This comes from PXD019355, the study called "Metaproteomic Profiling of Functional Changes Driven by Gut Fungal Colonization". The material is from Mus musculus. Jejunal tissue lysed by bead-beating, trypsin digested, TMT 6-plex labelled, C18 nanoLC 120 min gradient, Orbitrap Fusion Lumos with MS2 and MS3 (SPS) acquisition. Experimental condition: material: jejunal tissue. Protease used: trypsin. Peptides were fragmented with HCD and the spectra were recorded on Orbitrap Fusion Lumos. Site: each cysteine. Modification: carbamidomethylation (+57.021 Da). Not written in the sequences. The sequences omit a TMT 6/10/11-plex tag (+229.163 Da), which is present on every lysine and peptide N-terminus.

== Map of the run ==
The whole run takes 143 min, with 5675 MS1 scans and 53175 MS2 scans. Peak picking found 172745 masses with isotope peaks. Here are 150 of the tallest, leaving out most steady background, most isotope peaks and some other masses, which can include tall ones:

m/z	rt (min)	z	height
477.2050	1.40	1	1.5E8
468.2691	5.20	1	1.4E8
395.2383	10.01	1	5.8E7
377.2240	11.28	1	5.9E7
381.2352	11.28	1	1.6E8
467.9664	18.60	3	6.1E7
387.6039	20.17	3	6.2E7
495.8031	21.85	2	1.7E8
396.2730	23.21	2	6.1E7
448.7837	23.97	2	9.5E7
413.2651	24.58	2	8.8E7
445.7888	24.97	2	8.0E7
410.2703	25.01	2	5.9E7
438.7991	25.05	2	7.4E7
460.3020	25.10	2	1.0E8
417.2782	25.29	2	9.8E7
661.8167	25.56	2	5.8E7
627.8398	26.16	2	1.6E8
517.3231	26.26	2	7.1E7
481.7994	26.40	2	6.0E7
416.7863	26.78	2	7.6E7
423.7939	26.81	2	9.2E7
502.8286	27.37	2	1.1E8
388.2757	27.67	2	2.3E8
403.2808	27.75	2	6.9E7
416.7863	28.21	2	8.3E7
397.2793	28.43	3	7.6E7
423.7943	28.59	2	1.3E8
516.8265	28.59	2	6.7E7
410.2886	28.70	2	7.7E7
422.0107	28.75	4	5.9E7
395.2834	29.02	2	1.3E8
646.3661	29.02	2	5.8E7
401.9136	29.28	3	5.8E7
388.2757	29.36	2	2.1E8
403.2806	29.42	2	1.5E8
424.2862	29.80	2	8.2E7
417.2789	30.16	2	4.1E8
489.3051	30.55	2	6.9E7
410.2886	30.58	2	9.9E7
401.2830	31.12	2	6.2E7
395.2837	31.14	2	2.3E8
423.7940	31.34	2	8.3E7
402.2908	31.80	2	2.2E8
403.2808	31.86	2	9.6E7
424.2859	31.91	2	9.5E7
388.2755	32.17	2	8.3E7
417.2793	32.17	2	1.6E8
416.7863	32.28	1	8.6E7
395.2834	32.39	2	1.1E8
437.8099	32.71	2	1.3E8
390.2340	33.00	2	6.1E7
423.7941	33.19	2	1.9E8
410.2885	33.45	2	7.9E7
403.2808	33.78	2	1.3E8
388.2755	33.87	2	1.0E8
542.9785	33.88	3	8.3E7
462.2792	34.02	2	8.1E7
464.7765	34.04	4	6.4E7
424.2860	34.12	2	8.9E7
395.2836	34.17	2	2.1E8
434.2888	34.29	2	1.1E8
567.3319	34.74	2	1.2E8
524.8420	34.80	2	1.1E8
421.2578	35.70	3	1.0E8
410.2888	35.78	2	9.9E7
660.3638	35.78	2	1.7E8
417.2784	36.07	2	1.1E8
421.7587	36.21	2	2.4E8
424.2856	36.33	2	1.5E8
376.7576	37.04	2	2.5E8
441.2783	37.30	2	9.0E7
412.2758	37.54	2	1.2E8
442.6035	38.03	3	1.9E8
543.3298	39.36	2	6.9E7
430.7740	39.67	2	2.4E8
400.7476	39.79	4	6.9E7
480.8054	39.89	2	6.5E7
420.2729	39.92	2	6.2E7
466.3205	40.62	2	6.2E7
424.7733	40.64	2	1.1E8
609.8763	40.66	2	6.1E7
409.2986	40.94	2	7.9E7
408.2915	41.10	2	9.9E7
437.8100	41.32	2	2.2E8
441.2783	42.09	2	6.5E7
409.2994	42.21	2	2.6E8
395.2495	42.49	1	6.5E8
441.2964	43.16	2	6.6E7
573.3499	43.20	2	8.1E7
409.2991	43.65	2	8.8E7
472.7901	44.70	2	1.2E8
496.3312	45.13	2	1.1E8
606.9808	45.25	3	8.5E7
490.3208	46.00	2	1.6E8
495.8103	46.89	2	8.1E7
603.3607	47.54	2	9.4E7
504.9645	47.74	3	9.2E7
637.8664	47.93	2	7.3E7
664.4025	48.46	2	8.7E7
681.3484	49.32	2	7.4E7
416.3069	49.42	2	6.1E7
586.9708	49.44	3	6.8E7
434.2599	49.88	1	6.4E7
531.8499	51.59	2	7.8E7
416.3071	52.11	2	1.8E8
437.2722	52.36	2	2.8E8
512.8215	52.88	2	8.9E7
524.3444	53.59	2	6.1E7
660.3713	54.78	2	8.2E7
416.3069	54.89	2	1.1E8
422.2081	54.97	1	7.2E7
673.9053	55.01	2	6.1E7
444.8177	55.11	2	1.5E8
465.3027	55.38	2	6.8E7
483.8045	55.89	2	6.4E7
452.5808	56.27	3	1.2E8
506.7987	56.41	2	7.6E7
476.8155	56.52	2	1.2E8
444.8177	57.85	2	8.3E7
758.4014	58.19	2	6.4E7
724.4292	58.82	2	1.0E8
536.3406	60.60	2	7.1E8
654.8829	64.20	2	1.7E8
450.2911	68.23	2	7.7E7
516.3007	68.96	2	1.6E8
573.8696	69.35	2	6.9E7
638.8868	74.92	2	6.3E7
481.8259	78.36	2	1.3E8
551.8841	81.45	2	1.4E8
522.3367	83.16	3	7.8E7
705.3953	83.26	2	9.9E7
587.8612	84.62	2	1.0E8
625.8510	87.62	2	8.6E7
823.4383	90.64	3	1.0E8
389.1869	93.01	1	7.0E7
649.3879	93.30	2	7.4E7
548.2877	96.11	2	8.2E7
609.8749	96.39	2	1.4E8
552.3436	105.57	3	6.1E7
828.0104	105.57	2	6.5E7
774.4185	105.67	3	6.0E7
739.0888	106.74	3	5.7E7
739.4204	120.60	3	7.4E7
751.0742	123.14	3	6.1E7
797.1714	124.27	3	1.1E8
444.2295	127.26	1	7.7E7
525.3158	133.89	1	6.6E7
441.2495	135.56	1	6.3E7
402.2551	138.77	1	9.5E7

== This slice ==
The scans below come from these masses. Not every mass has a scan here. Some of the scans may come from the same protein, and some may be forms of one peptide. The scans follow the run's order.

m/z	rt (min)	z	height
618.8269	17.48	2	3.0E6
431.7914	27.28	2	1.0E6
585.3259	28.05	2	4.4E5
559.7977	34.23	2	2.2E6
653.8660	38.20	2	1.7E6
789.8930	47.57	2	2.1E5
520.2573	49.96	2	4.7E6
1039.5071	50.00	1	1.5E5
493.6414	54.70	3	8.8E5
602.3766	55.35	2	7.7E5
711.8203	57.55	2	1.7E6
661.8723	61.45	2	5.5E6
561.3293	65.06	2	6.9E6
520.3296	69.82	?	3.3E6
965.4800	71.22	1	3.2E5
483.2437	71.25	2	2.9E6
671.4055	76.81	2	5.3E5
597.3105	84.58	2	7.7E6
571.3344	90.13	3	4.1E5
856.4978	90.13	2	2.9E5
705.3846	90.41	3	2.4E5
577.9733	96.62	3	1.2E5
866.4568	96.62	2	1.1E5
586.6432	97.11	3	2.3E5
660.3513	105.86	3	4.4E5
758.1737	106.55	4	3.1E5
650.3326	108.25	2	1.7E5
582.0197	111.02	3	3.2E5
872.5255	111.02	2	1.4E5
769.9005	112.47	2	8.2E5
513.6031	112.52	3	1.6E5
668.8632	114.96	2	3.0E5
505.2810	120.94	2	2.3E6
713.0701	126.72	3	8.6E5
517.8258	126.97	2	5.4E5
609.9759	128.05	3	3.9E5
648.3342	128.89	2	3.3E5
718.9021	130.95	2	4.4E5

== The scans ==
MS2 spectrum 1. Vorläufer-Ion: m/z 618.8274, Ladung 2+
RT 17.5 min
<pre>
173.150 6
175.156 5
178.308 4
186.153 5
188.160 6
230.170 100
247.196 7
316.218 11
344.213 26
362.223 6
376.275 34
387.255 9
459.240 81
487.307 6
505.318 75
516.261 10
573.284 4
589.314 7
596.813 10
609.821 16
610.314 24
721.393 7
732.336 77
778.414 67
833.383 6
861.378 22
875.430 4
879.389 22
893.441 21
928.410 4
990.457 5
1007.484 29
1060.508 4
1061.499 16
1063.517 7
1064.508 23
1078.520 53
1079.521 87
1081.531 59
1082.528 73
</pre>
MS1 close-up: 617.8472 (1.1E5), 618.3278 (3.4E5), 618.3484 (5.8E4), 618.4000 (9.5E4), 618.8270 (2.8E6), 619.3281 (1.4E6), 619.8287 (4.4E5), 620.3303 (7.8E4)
Peptide call: NDGTDEK (near certain)
Identified fragments: 230.170 whole tag, 316.218 a1, 344.213 b1, 376.275 y1, 459.240 b2, 487.307 y2-18, 505.318 y2, 516.261 b3, 609.821 precursor-18^2, 610.314 precursor-17^2, 721.393 y4, 732.336 b5, 778.414 y5, 833.383 a6, 861.378 b6, 875.430 y6-18, 893.441 y6

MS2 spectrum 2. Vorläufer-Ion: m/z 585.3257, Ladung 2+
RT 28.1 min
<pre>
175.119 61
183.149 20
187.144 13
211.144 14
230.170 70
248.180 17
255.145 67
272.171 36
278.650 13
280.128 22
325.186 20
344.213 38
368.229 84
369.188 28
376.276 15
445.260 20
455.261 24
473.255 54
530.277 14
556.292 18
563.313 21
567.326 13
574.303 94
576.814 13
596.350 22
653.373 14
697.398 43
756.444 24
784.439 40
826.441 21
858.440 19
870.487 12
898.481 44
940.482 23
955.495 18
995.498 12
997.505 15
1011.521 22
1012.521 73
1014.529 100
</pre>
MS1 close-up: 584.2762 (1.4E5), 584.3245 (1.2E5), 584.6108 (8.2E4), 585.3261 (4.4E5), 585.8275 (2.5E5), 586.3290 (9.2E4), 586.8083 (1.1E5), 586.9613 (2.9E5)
Peptide call: NETPINPR (near certain)
Identified fragments: 175.119 y1, 183.149 internal-PI-28, 211.144 internal-PI, 230.170 whole tag, 255.145 y2-17, 272.171 y2, 325.186 internal-PIN, 344.213 b1, 369.188 y3-17, 445.260 a2, 473.255 b2, 556.292 b3-18, 574.303 b3, 576.814 precursor-17^2, 596.350 y5, 697.398 y6, 756.444 a5, 784.439 b5, 826.441 y7, 870.487 a6, 898.481 b6

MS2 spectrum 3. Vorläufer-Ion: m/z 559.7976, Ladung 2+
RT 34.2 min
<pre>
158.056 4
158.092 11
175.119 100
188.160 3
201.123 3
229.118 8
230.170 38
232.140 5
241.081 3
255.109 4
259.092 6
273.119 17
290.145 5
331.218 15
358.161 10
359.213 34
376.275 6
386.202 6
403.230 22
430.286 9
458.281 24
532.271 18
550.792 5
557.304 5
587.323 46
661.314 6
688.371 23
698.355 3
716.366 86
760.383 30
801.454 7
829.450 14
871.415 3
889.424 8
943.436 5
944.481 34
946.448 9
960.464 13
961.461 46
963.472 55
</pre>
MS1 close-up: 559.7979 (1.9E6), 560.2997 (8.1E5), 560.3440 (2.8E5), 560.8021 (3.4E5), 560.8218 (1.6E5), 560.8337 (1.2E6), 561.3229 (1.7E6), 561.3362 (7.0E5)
Peptide call: EVEEIDR (near certain)
Identified fragments: 158.092 y1-17, 175.119 y1, 201.123 internal-VE-28, 229.118 internal-VE, 230.170 whole tag, 241.081 internal-EE-18, 259.092 internal-EE, 273.119 y2-17, 290.145 y2, 331.218 a1, 358.161 internal-VEE, 359.213 b1, 386.202 y3-17, 403.230 y3, 430.286 a2, 458.281 b2, 532.271 y4, 550.792 precursor-18^2, 587.323 b3, 661.314 y5, 688.371 a4, 698.355 b4-18, 716.366 b4, 760.383 y6, 801.454 a5, 829.450 b5, 944.481 b6

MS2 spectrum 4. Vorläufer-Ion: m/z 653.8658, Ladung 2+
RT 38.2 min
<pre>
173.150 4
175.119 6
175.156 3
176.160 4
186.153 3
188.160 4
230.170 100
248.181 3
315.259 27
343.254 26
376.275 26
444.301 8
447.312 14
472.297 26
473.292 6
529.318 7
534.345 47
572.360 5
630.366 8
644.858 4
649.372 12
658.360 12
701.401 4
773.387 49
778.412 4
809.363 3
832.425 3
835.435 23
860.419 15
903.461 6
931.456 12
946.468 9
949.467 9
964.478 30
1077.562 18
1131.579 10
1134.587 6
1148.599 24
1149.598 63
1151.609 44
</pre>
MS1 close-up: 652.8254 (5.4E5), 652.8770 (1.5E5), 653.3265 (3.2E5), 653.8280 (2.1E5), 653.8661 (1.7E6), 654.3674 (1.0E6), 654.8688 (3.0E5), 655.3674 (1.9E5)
Peptide call: IEGEDSAK (near certain)
Identified fragments: 230.170 whole tag, 315.259 a1, 343.254 b1, 376.275 y1, 444.301 a2, 447.312 y2, 472.297 b2, 529.318 b3, 534.345 y3, 630.366 a4, 644.858 precursor-18^2, 649.372 y4, 658.360 b4, 773.387 b5, 778.412 y5, 832.425 a6, 835.435 y6, 860.419 b6, 903.461 a7, 931.456 b7, 946.468 y7-18, 964.478 y7

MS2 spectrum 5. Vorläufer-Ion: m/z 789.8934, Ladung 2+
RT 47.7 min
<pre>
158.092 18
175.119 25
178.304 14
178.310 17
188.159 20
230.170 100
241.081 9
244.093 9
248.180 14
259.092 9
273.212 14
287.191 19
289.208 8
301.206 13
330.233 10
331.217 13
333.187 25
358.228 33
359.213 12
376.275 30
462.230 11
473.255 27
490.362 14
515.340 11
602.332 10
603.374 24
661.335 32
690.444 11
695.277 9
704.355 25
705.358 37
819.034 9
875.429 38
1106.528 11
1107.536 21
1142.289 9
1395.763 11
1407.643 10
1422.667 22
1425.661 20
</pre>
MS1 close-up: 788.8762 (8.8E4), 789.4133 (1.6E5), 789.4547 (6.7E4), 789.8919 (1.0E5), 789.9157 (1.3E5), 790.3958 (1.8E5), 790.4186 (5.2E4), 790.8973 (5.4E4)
Peptide call: GADTSVDLEETGR (near certain)
Identified fragments: 158.092 y1-17, 175.119 y1, 230.170 whole tag, 287.191 b1, 330.233 a2, 333.187 y3, 358.228 b2, 462.230 y4, 473.255 b3, 661.335 b5, 704.355 y6, 875.429 b7, 1106.528 y10

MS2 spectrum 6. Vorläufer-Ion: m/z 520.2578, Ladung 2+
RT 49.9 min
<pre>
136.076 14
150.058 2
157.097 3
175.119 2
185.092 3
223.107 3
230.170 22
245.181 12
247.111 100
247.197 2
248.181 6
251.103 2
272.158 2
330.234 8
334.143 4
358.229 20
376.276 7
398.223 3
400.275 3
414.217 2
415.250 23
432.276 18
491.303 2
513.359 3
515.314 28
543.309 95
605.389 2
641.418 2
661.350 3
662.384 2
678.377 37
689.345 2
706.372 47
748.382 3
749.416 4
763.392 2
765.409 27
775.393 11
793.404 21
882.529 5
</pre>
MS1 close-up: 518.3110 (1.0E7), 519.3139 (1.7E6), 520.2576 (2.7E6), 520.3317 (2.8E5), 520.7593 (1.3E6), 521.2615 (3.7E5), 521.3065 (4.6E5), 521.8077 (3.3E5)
Peptide call: QGQYSPM (near certain)
Identified fragments: 136.076 imm Y, 150.058 y1, 157.097 internal-SP-28, 185.092 internal-SP, 223.107 internal-YS-28, 230.170 whole tag, 247.111 y2, 251.103 internal-YS, 330.234 a1, 334.143 y3, 358.229 b1, 398.223 b2-17, 415.250 b2, 515.314 a3, 543.309 b3, 678.377 a4, 689.345 b4-17, 706.372 b4, 765.409 a5, 775.393 b5-18, 793.404 b5

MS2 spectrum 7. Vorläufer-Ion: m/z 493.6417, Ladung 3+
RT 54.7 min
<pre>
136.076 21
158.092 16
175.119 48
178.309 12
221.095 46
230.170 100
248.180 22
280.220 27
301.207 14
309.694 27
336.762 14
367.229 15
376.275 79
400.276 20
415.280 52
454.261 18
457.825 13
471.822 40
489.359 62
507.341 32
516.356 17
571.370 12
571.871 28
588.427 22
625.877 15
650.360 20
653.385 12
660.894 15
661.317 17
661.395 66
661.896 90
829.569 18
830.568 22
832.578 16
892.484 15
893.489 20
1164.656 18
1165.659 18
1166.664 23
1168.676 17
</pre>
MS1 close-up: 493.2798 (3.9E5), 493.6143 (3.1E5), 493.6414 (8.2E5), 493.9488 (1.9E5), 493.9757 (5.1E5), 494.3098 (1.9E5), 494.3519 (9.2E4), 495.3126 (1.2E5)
Peptide call: KLELAQYR (near certain)
Identified fragments: 136.076 imm Y, 158.092 y1-17, 175.119 y1, 230.170 whole tag, 415.280 b3^2, 471.822 b4^2, 507.341 b5^2, 571.370 b6^2, 650.360 y5, 892.484 y7

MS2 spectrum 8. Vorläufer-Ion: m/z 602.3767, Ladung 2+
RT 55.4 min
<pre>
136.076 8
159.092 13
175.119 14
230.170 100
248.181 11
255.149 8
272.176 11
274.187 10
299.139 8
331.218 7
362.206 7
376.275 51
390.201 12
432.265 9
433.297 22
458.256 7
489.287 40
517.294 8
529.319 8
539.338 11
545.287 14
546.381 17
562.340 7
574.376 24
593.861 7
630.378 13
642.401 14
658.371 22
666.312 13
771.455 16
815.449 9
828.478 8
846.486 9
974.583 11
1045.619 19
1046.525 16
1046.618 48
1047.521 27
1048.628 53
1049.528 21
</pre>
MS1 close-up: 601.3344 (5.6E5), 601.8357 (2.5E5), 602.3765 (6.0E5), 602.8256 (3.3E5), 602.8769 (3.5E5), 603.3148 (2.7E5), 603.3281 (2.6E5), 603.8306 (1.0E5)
Peptide call: GGNSLLGK (near certain)
Identified fragments: 230.170 whole tag, 376.275 y1, 433.297 y2, 458.256 b3, 517.294 a4, 545.287 b4, 546.381 y3, 593.861 precursor-17^2, 630.378 a5, 658.371 b5, 771.455 b6, 828.478 b7

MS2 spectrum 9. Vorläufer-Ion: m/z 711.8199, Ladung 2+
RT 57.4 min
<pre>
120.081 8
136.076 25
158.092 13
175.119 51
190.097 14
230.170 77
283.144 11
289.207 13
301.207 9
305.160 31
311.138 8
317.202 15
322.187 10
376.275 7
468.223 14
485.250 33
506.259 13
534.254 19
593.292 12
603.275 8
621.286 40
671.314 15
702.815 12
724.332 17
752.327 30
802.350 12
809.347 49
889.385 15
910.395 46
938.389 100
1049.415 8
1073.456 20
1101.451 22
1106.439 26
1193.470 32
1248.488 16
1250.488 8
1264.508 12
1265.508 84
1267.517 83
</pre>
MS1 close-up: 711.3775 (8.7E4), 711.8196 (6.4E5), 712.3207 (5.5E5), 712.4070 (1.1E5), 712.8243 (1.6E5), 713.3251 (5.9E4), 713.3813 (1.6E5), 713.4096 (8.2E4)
Peptide call: SGCSMGEYFR (near certain)
Identified fragments: 120.081 imm F, 136.076 imm Y, 158.092 y1-17, 175.119 y1, 230.170 whole tag, 283.144 internal-YF-28, 289.207 a1, 305.160 y2-17, 311.138 internal-YF, 317.202 b1, 322.187 y2, 468.223 y3-17, 485.250 y3, 506.259 a3, 534.254 b3, 593.292 a4, 603.275 b4-18, 621.286 b4, 671.314 y5, 702.815 precursor-18^2, 724.332 a5, 752.327 b5, 802.350 y6, 809.347 b6, 889.385 y7, 910.395 a7, 938.389 b7, 1049.415 y8, 1073.456 a8, 1101.451 b8, 1106.439 y9

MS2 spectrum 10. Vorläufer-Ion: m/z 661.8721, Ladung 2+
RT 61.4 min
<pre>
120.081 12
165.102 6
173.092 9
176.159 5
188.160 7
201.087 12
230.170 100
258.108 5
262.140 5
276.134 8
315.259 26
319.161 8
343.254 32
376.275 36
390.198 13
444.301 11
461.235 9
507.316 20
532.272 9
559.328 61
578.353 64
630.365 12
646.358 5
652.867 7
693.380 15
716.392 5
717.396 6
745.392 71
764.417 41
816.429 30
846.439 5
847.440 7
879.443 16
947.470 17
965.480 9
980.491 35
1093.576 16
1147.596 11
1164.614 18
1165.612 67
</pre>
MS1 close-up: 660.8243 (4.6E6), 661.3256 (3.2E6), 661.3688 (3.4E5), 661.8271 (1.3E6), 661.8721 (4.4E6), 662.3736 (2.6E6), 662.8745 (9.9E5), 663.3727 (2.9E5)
Peptide call: LTDADAMK (near certain)
Identified fragments: 230.170 whole tag, 258.108 internal-ADA, 315.259 a1, 343.254 b1, 376.275 y1, 444.301 b2, 507.316 y2, 559.328 b3, 578.353 y3, 630.365 b4, 652.867 precursor-18^2, 693.380 y4, 717.396 a5, 745.392 b5, 764.417 y5, 816.429 b6, 879.443 y6, 947.470 b7, 980.491 y7

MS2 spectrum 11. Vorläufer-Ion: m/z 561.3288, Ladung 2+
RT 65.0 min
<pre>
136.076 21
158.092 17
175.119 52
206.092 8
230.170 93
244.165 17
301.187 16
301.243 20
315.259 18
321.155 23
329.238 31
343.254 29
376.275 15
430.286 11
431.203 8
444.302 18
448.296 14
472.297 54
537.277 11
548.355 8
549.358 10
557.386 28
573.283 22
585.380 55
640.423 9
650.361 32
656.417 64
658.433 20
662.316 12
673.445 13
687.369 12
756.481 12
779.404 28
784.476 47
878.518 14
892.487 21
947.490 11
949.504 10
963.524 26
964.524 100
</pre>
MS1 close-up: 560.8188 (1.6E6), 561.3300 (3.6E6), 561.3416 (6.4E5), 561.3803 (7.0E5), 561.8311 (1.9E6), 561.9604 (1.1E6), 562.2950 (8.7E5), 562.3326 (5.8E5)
Peptide call: LELAQYR (near certain)
Identified fragments: 136.076 imm Y, 158.092 y1-17, 175.119 y1, 230.170 whole tag, 315.259 a1, 321.155 y2-17, 343.254 b1, 444.302 a2, 472.297 b2, 537.277 y4, 557.386 a3, 585.380 b3, 650.361 y5, 656.417 b4, 756.481 a5, 779.404 y6, 784.476 b5

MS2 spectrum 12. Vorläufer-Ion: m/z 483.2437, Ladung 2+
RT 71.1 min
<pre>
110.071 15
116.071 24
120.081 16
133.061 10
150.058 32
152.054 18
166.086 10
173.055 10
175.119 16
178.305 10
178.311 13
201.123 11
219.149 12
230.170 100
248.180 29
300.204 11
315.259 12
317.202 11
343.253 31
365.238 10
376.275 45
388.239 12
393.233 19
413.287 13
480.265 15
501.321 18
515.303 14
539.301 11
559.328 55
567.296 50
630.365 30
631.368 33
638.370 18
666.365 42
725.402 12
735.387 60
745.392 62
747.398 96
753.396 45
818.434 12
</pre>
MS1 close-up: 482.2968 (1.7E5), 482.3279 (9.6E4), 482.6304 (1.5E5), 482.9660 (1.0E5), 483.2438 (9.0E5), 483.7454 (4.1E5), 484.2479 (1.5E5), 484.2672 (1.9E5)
Relative to scan 10, the neutral mass is about 357.26 Da lighter. The peaks in common include that scan's b1, b3, b4 and b5. Shifted by that mass: scan 10's y2 to 150.058 (y1 here).
Peptide call: LTDADAM (very likely)
Identified fragments: 150.058 y1, 230.170 whole tag, 315.259 a1, 343.253 b1, 559.328 b3, 630.365 b4, 745.392 b5

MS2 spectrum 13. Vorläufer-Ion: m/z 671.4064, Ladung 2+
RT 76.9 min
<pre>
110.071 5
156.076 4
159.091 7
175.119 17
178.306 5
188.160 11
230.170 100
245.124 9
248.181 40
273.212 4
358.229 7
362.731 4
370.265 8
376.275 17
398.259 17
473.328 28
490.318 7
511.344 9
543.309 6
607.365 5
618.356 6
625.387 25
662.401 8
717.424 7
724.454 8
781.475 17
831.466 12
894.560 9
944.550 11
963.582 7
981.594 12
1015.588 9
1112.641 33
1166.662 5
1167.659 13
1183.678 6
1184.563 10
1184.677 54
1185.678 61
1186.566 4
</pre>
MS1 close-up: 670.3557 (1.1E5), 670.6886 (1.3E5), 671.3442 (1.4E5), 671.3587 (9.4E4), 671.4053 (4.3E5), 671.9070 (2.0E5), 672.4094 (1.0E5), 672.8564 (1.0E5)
Peptide call: PAINVGLSVSR (near certain)
Identified fragments: 175.119 y1, 230.170 whole tag, 245.124 y2-17, 370.265 a2, 398.259 b2, 511.344 b3, 618.356 y6, 625.387 b4, 662.401 precursor-18^2, 717.424 y7, 724.454 b5, 781.475 b6, 831.466 y8, 894.560 b7, 944.550 y9, 963.582 b8-18, 981.594 b8, 1015.588 y10

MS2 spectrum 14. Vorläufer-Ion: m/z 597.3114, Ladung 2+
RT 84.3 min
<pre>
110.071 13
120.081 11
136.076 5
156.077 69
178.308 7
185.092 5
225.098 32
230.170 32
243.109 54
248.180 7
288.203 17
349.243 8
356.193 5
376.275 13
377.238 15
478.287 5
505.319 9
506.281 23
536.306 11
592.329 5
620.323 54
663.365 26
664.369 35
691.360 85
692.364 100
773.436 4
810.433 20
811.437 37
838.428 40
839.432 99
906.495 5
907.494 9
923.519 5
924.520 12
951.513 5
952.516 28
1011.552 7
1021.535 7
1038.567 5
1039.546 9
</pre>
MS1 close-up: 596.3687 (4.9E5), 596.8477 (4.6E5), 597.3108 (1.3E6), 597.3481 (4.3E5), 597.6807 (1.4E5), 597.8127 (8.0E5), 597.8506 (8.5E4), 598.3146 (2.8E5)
Peptide call: FENAFLSH (near certain)
Identified fragments: 110.071 imm H, 120.081 imm F, 156.077 y1, 225.098 y2-18, 230.170 whole tag, 243.109 y2, 349.243 a1, 356.193 y3, 377.238 b1, 478.287 a2, 506.281 b2, 592.329 a3, 620.323 b3, 663.365 a4, 691.360 b4, 810.433 a5, 838.428 b5, 923.519 a6, 951.513 b6

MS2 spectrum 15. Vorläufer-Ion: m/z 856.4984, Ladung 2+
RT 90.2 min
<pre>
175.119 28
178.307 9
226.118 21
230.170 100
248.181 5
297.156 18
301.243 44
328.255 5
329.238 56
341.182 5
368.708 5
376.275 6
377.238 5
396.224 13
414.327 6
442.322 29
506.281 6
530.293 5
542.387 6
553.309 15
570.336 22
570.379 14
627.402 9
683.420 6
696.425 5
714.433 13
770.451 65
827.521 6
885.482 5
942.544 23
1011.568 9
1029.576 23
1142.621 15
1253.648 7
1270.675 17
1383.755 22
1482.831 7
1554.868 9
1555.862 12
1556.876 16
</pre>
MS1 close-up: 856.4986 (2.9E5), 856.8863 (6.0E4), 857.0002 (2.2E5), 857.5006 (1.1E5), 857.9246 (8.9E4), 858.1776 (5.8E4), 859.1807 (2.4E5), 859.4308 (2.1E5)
Peptide call: VIQGSLDSLPQAVR (near certain)
Identified fragments: 175.119 y1, 226.118 internal-PQ, 230.170 whole tag, 297.156 internal-PQA, 301.243 a1, 329.238 b1, 396.224 internal-PQAV, 414.327 a2, 442.322 b2, 542.387 a3, 553.309 y5-17, 570.336 y5, 570.379 b3, 627.402 b4, 683.420 y6, 696.425 b5-18, 714.433 b5, 770.451 y7, 827.521 b6, 885.482 y8, 942.544 b7, 1011.568 b8-18, 1029.576 b8, 1142.621 y11, 1253.648 y12-17, 1270.675 y12, 1383.755 y13

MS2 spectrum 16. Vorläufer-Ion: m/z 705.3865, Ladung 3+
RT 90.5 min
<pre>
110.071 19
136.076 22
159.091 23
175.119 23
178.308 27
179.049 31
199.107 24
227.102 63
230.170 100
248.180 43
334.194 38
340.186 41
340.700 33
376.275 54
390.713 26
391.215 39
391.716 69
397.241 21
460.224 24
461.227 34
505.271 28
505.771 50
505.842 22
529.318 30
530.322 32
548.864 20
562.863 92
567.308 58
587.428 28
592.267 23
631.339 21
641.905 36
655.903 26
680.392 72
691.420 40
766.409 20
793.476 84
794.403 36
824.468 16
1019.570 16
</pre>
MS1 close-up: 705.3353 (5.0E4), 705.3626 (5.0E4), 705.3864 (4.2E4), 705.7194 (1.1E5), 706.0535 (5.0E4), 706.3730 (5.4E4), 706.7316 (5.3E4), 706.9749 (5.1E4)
Peptide call: KPLVNNWACNPELT (likely)
Identified fragments: 159.091 imm W, 230.170 whole tag, 505.842 b5^2, 562.863 b6^2, 587.428 b1, 655.903 b7^2, 691.420 b8^2

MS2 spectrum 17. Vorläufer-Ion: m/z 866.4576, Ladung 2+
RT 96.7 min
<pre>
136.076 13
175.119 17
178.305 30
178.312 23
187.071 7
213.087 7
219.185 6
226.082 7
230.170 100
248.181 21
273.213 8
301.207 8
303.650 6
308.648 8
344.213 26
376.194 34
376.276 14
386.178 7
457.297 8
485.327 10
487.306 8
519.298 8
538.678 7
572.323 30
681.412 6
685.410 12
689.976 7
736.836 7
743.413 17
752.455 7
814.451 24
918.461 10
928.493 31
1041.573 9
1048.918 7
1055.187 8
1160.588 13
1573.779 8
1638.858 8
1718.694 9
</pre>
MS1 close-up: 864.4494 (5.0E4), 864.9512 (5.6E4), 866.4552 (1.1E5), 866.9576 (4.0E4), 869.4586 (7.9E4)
Peptide call: NLDLENLVTDSNR (near certain)
Identified fragments: 175.119 y1, 230.170 whole tag, 344.213 b1, 376.194 y3, 457.297 b2, 572.323 b3, 685.410 b4, 814.451 b5, 918.461 y8, 928.493 b6, 1041.573 b7, 1160.588 y10

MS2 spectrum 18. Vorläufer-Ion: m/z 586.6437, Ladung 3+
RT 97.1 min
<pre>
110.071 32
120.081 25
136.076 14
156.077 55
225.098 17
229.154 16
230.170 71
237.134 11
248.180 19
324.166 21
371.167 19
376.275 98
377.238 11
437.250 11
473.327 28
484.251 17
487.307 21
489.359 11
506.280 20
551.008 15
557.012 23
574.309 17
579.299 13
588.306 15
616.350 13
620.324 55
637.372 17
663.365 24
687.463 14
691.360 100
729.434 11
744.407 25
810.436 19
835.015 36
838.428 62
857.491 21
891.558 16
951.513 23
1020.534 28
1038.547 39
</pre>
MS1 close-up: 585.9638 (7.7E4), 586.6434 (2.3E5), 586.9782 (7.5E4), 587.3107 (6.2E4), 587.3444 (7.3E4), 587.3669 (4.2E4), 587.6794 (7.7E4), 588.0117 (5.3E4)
Against scan 14, the neutral mass is about 564.30 Da heavier. The peaks in common include scan 14's b1, b2, b3, b4, b5, b6 and y1.
Peptide call: FENAFLSHVISQH (near certain)
Identified fragments: 110.071 imm H, 120.081 imm F, 156.077 y1, 225.098 internal-SH, 230.170 whole tag, 237.134 internal-HV, 324.166 internal-SHV, 371.167 y3, 377.238 b1, 437.250 internal-LSHV, 484.251 y4, 506.280 b2, 579.299 b8-18^2, 588.306 b8^2, 620.324 b3, 663.365 a4, 691.360 b4, 810.436 a5, 838.428 b5, 951.513 b6, 1020.534 b7-18, 1038.547 b7

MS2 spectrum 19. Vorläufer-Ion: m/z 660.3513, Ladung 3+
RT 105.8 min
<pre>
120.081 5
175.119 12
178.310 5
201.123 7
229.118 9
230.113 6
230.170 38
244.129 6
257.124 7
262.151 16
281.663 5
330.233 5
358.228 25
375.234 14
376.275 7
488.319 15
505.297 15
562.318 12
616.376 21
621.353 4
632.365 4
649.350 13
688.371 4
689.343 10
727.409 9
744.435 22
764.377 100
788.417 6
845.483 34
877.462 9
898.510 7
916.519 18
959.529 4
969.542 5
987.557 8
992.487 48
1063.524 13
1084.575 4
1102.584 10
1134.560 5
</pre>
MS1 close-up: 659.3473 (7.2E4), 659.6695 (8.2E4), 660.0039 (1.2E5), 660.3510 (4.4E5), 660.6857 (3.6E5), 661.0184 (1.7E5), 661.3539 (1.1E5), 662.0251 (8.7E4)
Peptide call: QFGSDLDAATQQLLSR (near certain)
Identified fragments: 120.081 imm F, 175.119 y1, 201.123 internal-LS, 229.118 internal-DL, 230.113 internal-TQ, 230.170 whole tag, 244.129 internal-AAT, 257.124 internal-QQ, 262.151 y2, 330.233 a1, 358.228 b1, 375.234 y3, 488.319 y4, 505.297 b2, 562.318 b3, 616.376 y5, 621.353 a4, 649.350 b4, 727.409 y6-17, 744.435 y6, 764.377 b5, 845.483 y7, 877.462 b6, 898.510 y8-18, 916.519 y8, 969.542 y9-18, 987.557 y9, 992.487 b7, 1063.524 b8, 1084.575 y10-18, 1102.584 y10, 1134.560 b9

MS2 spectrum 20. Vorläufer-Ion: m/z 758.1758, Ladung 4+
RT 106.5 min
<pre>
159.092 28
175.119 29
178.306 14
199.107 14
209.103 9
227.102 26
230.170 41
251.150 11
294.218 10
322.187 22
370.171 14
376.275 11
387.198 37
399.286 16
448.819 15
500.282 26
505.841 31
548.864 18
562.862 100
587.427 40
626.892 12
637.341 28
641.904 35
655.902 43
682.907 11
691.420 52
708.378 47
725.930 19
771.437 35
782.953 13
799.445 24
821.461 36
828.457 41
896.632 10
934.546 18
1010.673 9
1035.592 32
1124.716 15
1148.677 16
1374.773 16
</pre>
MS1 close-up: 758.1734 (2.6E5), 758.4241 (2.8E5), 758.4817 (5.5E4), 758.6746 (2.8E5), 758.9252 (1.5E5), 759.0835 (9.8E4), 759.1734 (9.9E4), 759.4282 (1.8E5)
Peptide call: KPLVNNWACNPELTLIAHLPDR (near certain)
Identified fragments: 159.092 imm W, 175.119 y1, 199.107 internal-PE-28, 209.103 internal-AH, 227.102 internal-PE, 230.170 whole tag, 251.150 internal-HL, 294.218 b1^2, 322.187 internal-IAH, 370.171 y3-17, 387.198 y3, 399.286 b3^2, 448.819 b4^2, 500.282 y4, 505.841 b5^2, 562.862 b6^2, 587.427 b1, 637.341 y5, 655.902 b7^2, 682.907 b8-17^2, 691.420 b8^2, 708.378 y6, 771.437 b9^2, 821.461 y7, 828.457 b10^2, 896.632 b4, 934.546 y8, 1010.673 b5, 1035.592 y9, 1124.716 b6, 1148.677 y10, 1374.773 y12

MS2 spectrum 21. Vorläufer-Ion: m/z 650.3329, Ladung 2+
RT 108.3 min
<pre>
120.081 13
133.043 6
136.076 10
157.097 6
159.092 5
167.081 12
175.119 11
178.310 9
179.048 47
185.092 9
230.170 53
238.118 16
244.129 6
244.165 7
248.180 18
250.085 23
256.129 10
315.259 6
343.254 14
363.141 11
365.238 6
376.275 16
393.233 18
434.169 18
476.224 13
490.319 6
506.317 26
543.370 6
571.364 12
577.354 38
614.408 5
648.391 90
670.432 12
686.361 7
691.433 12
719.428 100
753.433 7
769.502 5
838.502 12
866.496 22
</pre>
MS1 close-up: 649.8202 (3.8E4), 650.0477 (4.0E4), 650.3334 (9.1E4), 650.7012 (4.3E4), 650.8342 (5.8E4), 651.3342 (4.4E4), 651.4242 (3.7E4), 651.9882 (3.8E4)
Peptide call: YLAAAFPSAC (near certain)
Identified fragments: 120.081 imm F, 133.043 imm C(cam), 136.076 imm Y, 157.097 internal-PS-28, 167.081 internal-PS-18, 179.048 y1, 185.092 internal-PS, 230.170 whole tag, 238.118 internal-PSA-18, 250.085 y2, 256.129 internal-PSA, 365.238 a1, 393.233 b1, 434.169 y4, 506.317 b2, 577.354 b3, 648.391 b4, 691.433 a5, 719.428 b5, 838.502 a6, 866.496 b6

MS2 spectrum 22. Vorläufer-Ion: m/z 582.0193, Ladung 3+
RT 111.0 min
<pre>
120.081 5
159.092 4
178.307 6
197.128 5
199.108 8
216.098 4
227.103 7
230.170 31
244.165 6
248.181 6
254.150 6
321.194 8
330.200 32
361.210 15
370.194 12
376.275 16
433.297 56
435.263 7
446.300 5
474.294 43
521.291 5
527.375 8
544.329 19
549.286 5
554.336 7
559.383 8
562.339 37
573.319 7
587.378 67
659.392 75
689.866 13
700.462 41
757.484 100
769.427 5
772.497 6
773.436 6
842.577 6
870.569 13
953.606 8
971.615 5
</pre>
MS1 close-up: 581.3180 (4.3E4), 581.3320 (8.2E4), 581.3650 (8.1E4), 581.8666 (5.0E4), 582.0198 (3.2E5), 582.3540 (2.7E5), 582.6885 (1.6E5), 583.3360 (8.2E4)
Peptide call: MLILGITNPEGK (near certain)
Identified fragments: 199.108 internal-PE-28, 216.098 internal-TN, 227.103 internal-PE, 230.170 whole tag, 321.194 y4-18^2, 330.200 y4^2, 361.210 b1, 376.275 y1, 433.297 y2, 446.300 a2, 474.294 b2, 544.329 y3-18, 559.383 a3, 562.339 y3, 587.378 b3, 659.392 y4, 700.462 b4, 757.484 b5, 773.436 y5, 842.577 a6, 870.569 b6, 953.606 b7-18, 971.615 b7

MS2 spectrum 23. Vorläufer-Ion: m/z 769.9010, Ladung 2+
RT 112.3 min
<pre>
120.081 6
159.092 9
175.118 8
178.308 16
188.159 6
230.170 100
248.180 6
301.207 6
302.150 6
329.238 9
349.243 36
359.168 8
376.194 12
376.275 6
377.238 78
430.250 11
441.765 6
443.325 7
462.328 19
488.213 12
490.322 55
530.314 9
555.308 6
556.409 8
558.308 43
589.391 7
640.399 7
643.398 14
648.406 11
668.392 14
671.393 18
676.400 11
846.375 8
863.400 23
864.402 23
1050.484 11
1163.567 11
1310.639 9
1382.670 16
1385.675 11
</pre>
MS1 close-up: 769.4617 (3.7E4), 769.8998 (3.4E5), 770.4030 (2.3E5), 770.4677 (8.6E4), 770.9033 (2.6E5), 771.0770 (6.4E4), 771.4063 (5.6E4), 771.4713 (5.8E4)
Peptide call: FLWPGFGENSR (near certain)
Identified fragments: 120.081 imm F, 159.092 imm W, 175.118 y1, 230.170 whole tag, 302.150 internal-PGF, 349.243 a1, 359.168 y3-17, 376.194 y3, 377.238 b1, 462.328 a2, 488.213 y4-17, 490.322 b2, 648.406 a3, 676.400 b3, 846.375 y8-17, 863.400 y8, 864.402 y8 M+1

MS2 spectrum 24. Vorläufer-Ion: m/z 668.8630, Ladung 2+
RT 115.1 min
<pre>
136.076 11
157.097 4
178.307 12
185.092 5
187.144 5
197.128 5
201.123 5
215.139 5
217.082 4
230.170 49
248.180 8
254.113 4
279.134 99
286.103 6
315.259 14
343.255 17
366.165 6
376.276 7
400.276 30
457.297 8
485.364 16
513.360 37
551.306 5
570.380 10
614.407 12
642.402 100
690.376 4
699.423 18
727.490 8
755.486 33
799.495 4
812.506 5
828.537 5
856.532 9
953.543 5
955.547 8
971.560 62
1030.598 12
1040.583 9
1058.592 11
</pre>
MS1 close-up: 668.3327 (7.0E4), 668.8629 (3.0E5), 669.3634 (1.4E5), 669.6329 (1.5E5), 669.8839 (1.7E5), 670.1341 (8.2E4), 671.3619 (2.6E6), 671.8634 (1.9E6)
Peptide call: IGIELTDSPY (near certain)
Identified fragments: 136.076 imm Y, 157.097 internal-SP-28, 185.092 internal-SP, 187.144 internal-LT-28, 197.128 internal-LT-18, 215.139 internal-LT, 217.082 internal-TD, 230.170 whole tag, 279.134 y2, 315.259 a1, 343.255 b1, 366.165 y3, 400.276 b2, 485.364 a3, 513.360 b3, 614.407 a4, 642.402 b4, 727.490 a5, 755.486 b5, 828.537 a6, 856.532 b6, 953.543 b7-18, 971.560 b7, 1030.598 a8, 1040.583 b8-18, 1058.592 b8

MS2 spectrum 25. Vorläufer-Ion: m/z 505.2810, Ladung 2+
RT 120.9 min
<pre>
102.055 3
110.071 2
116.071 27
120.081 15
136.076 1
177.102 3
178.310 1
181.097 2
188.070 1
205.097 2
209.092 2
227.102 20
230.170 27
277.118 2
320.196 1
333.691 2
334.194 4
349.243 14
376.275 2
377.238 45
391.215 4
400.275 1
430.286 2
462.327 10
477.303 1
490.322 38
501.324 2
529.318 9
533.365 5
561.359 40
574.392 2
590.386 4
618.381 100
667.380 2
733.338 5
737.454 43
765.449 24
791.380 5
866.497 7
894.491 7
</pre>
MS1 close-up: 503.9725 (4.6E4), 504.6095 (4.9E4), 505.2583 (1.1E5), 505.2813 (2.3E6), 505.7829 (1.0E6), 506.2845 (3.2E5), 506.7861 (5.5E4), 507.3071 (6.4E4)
Peptide call: FLAGFEP (near certain)
Identified fragments: 102.055 imm E, 116.071 y1, 120.081 imm F, 177.102 internal-GF-28, 205.097 internal-GF, 227.102 y2-18, 230.170 whole tag, 277.118 internal-FE, 349.243 a1, 377.238 b1, 462.327 a2, 490.322 b2, 533.365 a3, 561.359 b3, 590.386 a4, 618.381 b4, 737.454 a5, 765.449 b5, 866.497 a6, 894.491 b6

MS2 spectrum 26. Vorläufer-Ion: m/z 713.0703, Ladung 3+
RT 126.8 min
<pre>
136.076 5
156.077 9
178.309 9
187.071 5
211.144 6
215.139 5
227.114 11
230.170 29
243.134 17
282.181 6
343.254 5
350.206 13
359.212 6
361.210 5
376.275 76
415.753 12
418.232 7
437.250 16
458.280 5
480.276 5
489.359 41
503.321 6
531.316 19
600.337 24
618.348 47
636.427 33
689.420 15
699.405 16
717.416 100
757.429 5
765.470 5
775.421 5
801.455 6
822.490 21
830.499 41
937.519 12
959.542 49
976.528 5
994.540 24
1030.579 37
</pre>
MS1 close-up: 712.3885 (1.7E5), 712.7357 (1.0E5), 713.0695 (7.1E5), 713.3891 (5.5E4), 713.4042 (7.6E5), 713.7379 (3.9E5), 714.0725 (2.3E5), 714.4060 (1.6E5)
Peptide call: MGISVLEALGDGEFIK (near certain)
Identified fragments: 187.071 internal-GE, 215.139 internal-LE-28, 230.170 whole tag, 243.134 internal-LE, 361.210 b1, 376.275 y1, 418.232 b2, 489.359 y2, 503.321 a3, 531.316 b3, 600.337 b4-18, 618.348 b4, 636.427 y3, 689.420 a5, 699.405 b5-18, 717.416 b5, 765.470 y4, 822.490 y5, 830.499 b6, 937.519 y6, 959.542 b7, 976.528 y7-18, 994.540 y7, 1030.579 b8

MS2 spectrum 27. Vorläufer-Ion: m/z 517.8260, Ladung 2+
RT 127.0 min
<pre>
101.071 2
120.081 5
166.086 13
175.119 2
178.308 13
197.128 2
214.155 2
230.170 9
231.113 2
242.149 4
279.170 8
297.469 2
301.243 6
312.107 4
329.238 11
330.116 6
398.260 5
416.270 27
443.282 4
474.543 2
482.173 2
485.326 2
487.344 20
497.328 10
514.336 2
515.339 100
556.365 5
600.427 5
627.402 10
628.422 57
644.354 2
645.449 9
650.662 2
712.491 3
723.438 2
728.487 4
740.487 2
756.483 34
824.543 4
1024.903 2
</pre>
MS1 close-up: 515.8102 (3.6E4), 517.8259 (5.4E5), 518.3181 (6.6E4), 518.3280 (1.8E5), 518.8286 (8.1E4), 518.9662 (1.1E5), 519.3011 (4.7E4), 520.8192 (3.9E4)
Peptide call: VSVLQLF (likely); alternatively VSVIQLF (long shot)
The I/L forms fit the peaks equally well.
Identified fragments, assuming the first: 101.071 imm Q, 120.081 imm F, 166.086 y1, 214.155 internal-LQ-28, 230.170 whole tag, 242.149 internal-LQ, 279.170 y2, 301.243 a1, 329.238 b1, 398.260 b2-18, 416.270 b2, 487.344 a3, 497.328 b3-18, 515.339 b3, 600.427 a4, 628.422 b4, 728.487 a5, 756.483 b5

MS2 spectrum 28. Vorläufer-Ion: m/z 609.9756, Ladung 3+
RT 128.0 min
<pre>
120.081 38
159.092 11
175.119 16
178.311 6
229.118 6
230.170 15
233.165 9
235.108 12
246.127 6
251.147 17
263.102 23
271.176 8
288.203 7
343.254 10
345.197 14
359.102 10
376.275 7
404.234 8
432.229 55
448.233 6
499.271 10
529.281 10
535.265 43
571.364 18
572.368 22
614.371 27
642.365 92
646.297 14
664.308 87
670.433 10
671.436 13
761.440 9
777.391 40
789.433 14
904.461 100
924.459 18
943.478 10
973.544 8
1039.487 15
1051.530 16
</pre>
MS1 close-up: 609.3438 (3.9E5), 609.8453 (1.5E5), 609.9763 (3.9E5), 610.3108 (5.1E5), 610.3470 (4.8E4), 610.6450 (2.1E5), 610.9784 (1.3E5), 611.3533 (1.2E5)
Peptide call: DSPLFDFIESCLR (near certain)
Identified fragments: 120.081 imm F, 175.119 y1, 230.170 whole tag, 235.108 internal-FD-28, 263.102 internal-FD, 271.176 y2-17, 288.203 y2, 345.197 b1, 404.234 a2, 432.229 b2, 448.233 y3, 529.281 b3, 535.265 y4, 614.371 a4, 642.365 b4, 646.297 y5-18, 664.308 y5, 761.440 a5, 777.391 y6, 789.433 b5, 904.461 b6, 924.459 y7, 1039.487 y8, 1051.530 b7

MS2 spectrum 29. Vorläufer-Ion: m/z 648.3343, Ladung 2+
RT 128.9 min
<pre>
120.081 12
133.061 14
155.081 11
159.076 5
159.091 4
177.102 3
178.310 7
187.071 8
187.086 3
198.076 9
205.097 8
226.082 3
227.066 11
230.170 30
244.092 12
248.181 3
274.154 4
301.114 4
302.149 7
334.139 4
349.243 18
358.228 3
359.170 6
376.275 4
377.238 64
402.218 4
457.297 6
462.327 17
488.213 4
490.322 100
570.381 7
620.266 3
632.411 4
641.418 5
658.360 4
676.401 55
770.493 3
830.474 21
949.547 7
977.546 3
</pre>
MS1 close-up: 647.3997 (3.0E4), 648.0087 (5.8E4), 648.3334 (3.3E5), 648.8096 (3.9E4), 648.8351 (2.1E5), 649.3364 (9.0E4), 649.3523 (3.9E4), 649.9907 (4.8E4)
Compared with scan 23, the neutral mass is about 243.13 Da lighter. Recurring here: scan 23's b1, b2 and b3. Shifted by that mass: scan 23's y3 to 133.061 (y1 here), y8 to 620.266 (y6 here).
Peptide call: FLWPGFGEN (near certain)
Identified fragments: 120.081 imm F, 133.061 y1, 155.081 internal-PG, 159.076 internal-GE-28, 159.091 imm W, 177.102 internal-GF-28, 187.071 internal-GE, 205.097 internal-GF, 230.170 whole tag, 244.092 y2-18, 301.114 y3-18, 302.149 internal-PGF, 334.139 internal-FGE, 349.243 a1, 359.170 internal-PGFG, 377.238 b1, 462.327 a2, 488.213 internal-PGFGE, 490.322 b2, 620.266 y6, 676.401 b3, 830.474 b5, 949.547 a6, 977.546 b6

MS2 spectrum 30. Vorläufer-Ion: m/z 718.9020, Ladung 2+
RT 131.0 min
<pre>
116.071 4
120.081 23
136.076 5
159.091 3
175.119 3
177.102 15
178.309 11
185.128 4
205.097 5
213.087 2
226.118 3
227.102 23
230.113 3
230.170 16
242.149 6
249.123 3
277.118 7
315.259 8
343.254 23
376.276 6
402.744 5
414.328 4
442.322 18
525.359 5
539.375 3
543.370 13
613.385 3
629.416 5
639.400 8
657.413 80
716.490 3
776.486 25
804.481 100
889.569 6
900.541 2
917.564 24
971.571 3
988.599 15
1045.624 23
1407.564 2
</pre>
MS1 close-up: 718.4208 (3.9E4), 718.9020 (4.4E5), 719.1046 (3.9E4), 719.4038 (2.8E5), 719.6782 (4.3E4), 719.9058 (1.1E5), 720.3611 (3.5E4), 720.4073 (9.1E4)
Compared with scan 25, the neutral mass is about 427.24 Da heavier. Shared peaks include scan 25's y1. Shifted by that mass: that scan's b1 to 804.481 (b5 here), b2 to 917.564 (b6 here), b3 to 988.599 (b7 here), b4 to 1045.624 (b8 here).
Peptide call: IVTNFLAGFEP (near certain)
Identified fragments: 116.071 y1, 120.081 imm F, 177.102 internal-GF-28, 185.128 internal-LA, 205.097 internal-GF, 227.102 y2-18, 230.170 whole tag, 242.149 internal-LAG, 249.123 internal-FE-28, 277.118 internal-FE, 315.259 a1, 343.254 b1, 414.328 a2, 442.322 b2, 525.359 b3-18, 543.370 b3, 629.416 a4, 639.400 b4-18, 657.413 b4, 776.486 a5, 804.481 b5, 889.569 a6, 900.541 b6-17, 917.564 b6, 971.571 b7-17, 988.599 b7, 1045.624 b8

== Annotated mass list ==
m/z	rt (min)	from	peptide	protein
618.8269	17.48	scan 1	NDGTDEK	Atp5f1a
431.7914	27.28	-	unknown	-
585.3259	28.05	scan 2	NETPINPR	Copg1 (or a close relative)
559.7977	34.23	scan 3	EVEEIDR	Pck1
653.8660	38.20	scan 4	IEGEDSAK	Pck1
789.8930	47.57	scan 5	GADTSVDLEETGR	Atp5f1a
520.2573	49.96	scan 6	QGQYSPM	Atp5f1a
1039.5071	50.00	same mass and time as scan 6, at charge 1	QGQYSPM	Atp5f1a
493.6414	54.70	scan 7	KLELAQYR	Atp5f1a
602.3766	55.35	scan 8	GGNSLLGK	Pck1 (or a close relative)
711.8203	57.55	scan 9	SGCSMGEYFR	Atp5f1a
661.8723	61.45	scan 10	LTDADAMK	Atp5f1a
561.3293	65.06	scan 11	LELAQYR	Atp5f1a
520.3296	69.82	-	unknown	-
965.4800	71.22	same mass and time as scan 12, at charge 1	LTDADAM	Atp5f1a
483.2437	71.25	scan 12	LTDADAM	Atp5f1a
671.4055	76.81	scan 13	PAINVGLSVSR	Atp5f1a
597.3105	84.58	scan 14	FENAFLSH	Atp5f1a
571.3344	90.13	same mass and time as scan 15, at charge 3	VIQGSLDSLPQAVR	Pck1
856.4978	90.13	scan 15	VIQGSLDSLPQAVR	Pck1
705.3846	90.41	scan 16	KPLVNNWACNPELT (uncertain)	Pck1, if the peptide is right
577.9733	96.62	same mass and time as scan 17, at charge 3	NLDLENLVTDSNR	Copg1
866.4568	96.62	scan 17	NLDLENLVTDSNR	Copg1
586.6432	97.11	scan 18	FENAFLSHVISQH	Atp5f1a
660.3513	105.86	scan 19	QFGSDLDAATQQLLSR	Atp5f1a
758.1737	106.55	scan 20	KPLVNNWACNPELTLIAHLPDR	Pck1
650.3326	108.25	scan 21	YLAAAFPSAC	Pck1
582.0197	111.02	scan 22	MLILGITNPEGK	Pck1
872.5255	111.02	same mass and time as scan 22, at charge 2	MLILGITNPEGK	Pck1
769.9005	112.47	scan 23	FLWPGFGENSR	Pck1
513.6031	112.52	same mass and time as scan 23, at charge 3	FLWPGFGENSR	Pck1
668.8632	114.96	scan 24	IGIELTDSPY	Pck1
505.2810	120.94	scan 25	FLAGFEP	Atp5f1a
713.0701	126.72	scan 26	MGISVLEALGDGEFIK	Pck1
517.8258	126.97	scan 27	VSVLQLF (I or L uncertain)	Copg1 (or a close relative)
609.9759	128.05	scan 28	DSPLFDFIESCLR	Copg1
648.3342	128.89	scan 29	FLWPGFGEN	Pck1 (or a close relative)
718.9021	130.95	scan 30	IVTNFLAGFEP	Atp5f1a

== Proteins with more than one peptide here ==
- Scans 1, 5, 6, 7, 9, 10, 11, 12, 13, 14, 18, 19, 25 and 30: 14 peptides of ATP synthase F(1) complex subunit alpha, mitochondrial (Atp5f1a, Q03265). These scans cover residues 61-73, 233-239, 263-270, 292-301, 406-416, 434-441, 448-463, 473-479, 507-519 and 543-553 of its 553 residues.
- Scans 2, 17, 27 and 28: 4 peptides of Coatomer subunit gamma-1 (Copg1, Q9QZE5). These scans cover residues 35-42, 248-260, 289-295 and 326-338 of its 874 residues. 2 of the peptides could also come from a close relative.
- Scans 3, 4, 8, 15, 20, 21, 22, 23, 24, 26 and 29: 11 peptides of Phosphoenolpyruvate carboxykinase, cytosolic [GTP] (Pck1, Q9Z2V4). These scans cover residues 15-28, 156-165, 176-191, 204-225, 236-243, 265-276, 279-288, 525-535, 544-551 and 588-594 of its 622 residues. 2 of the peptides could also come from a close relative. Scan 16 may belong here too.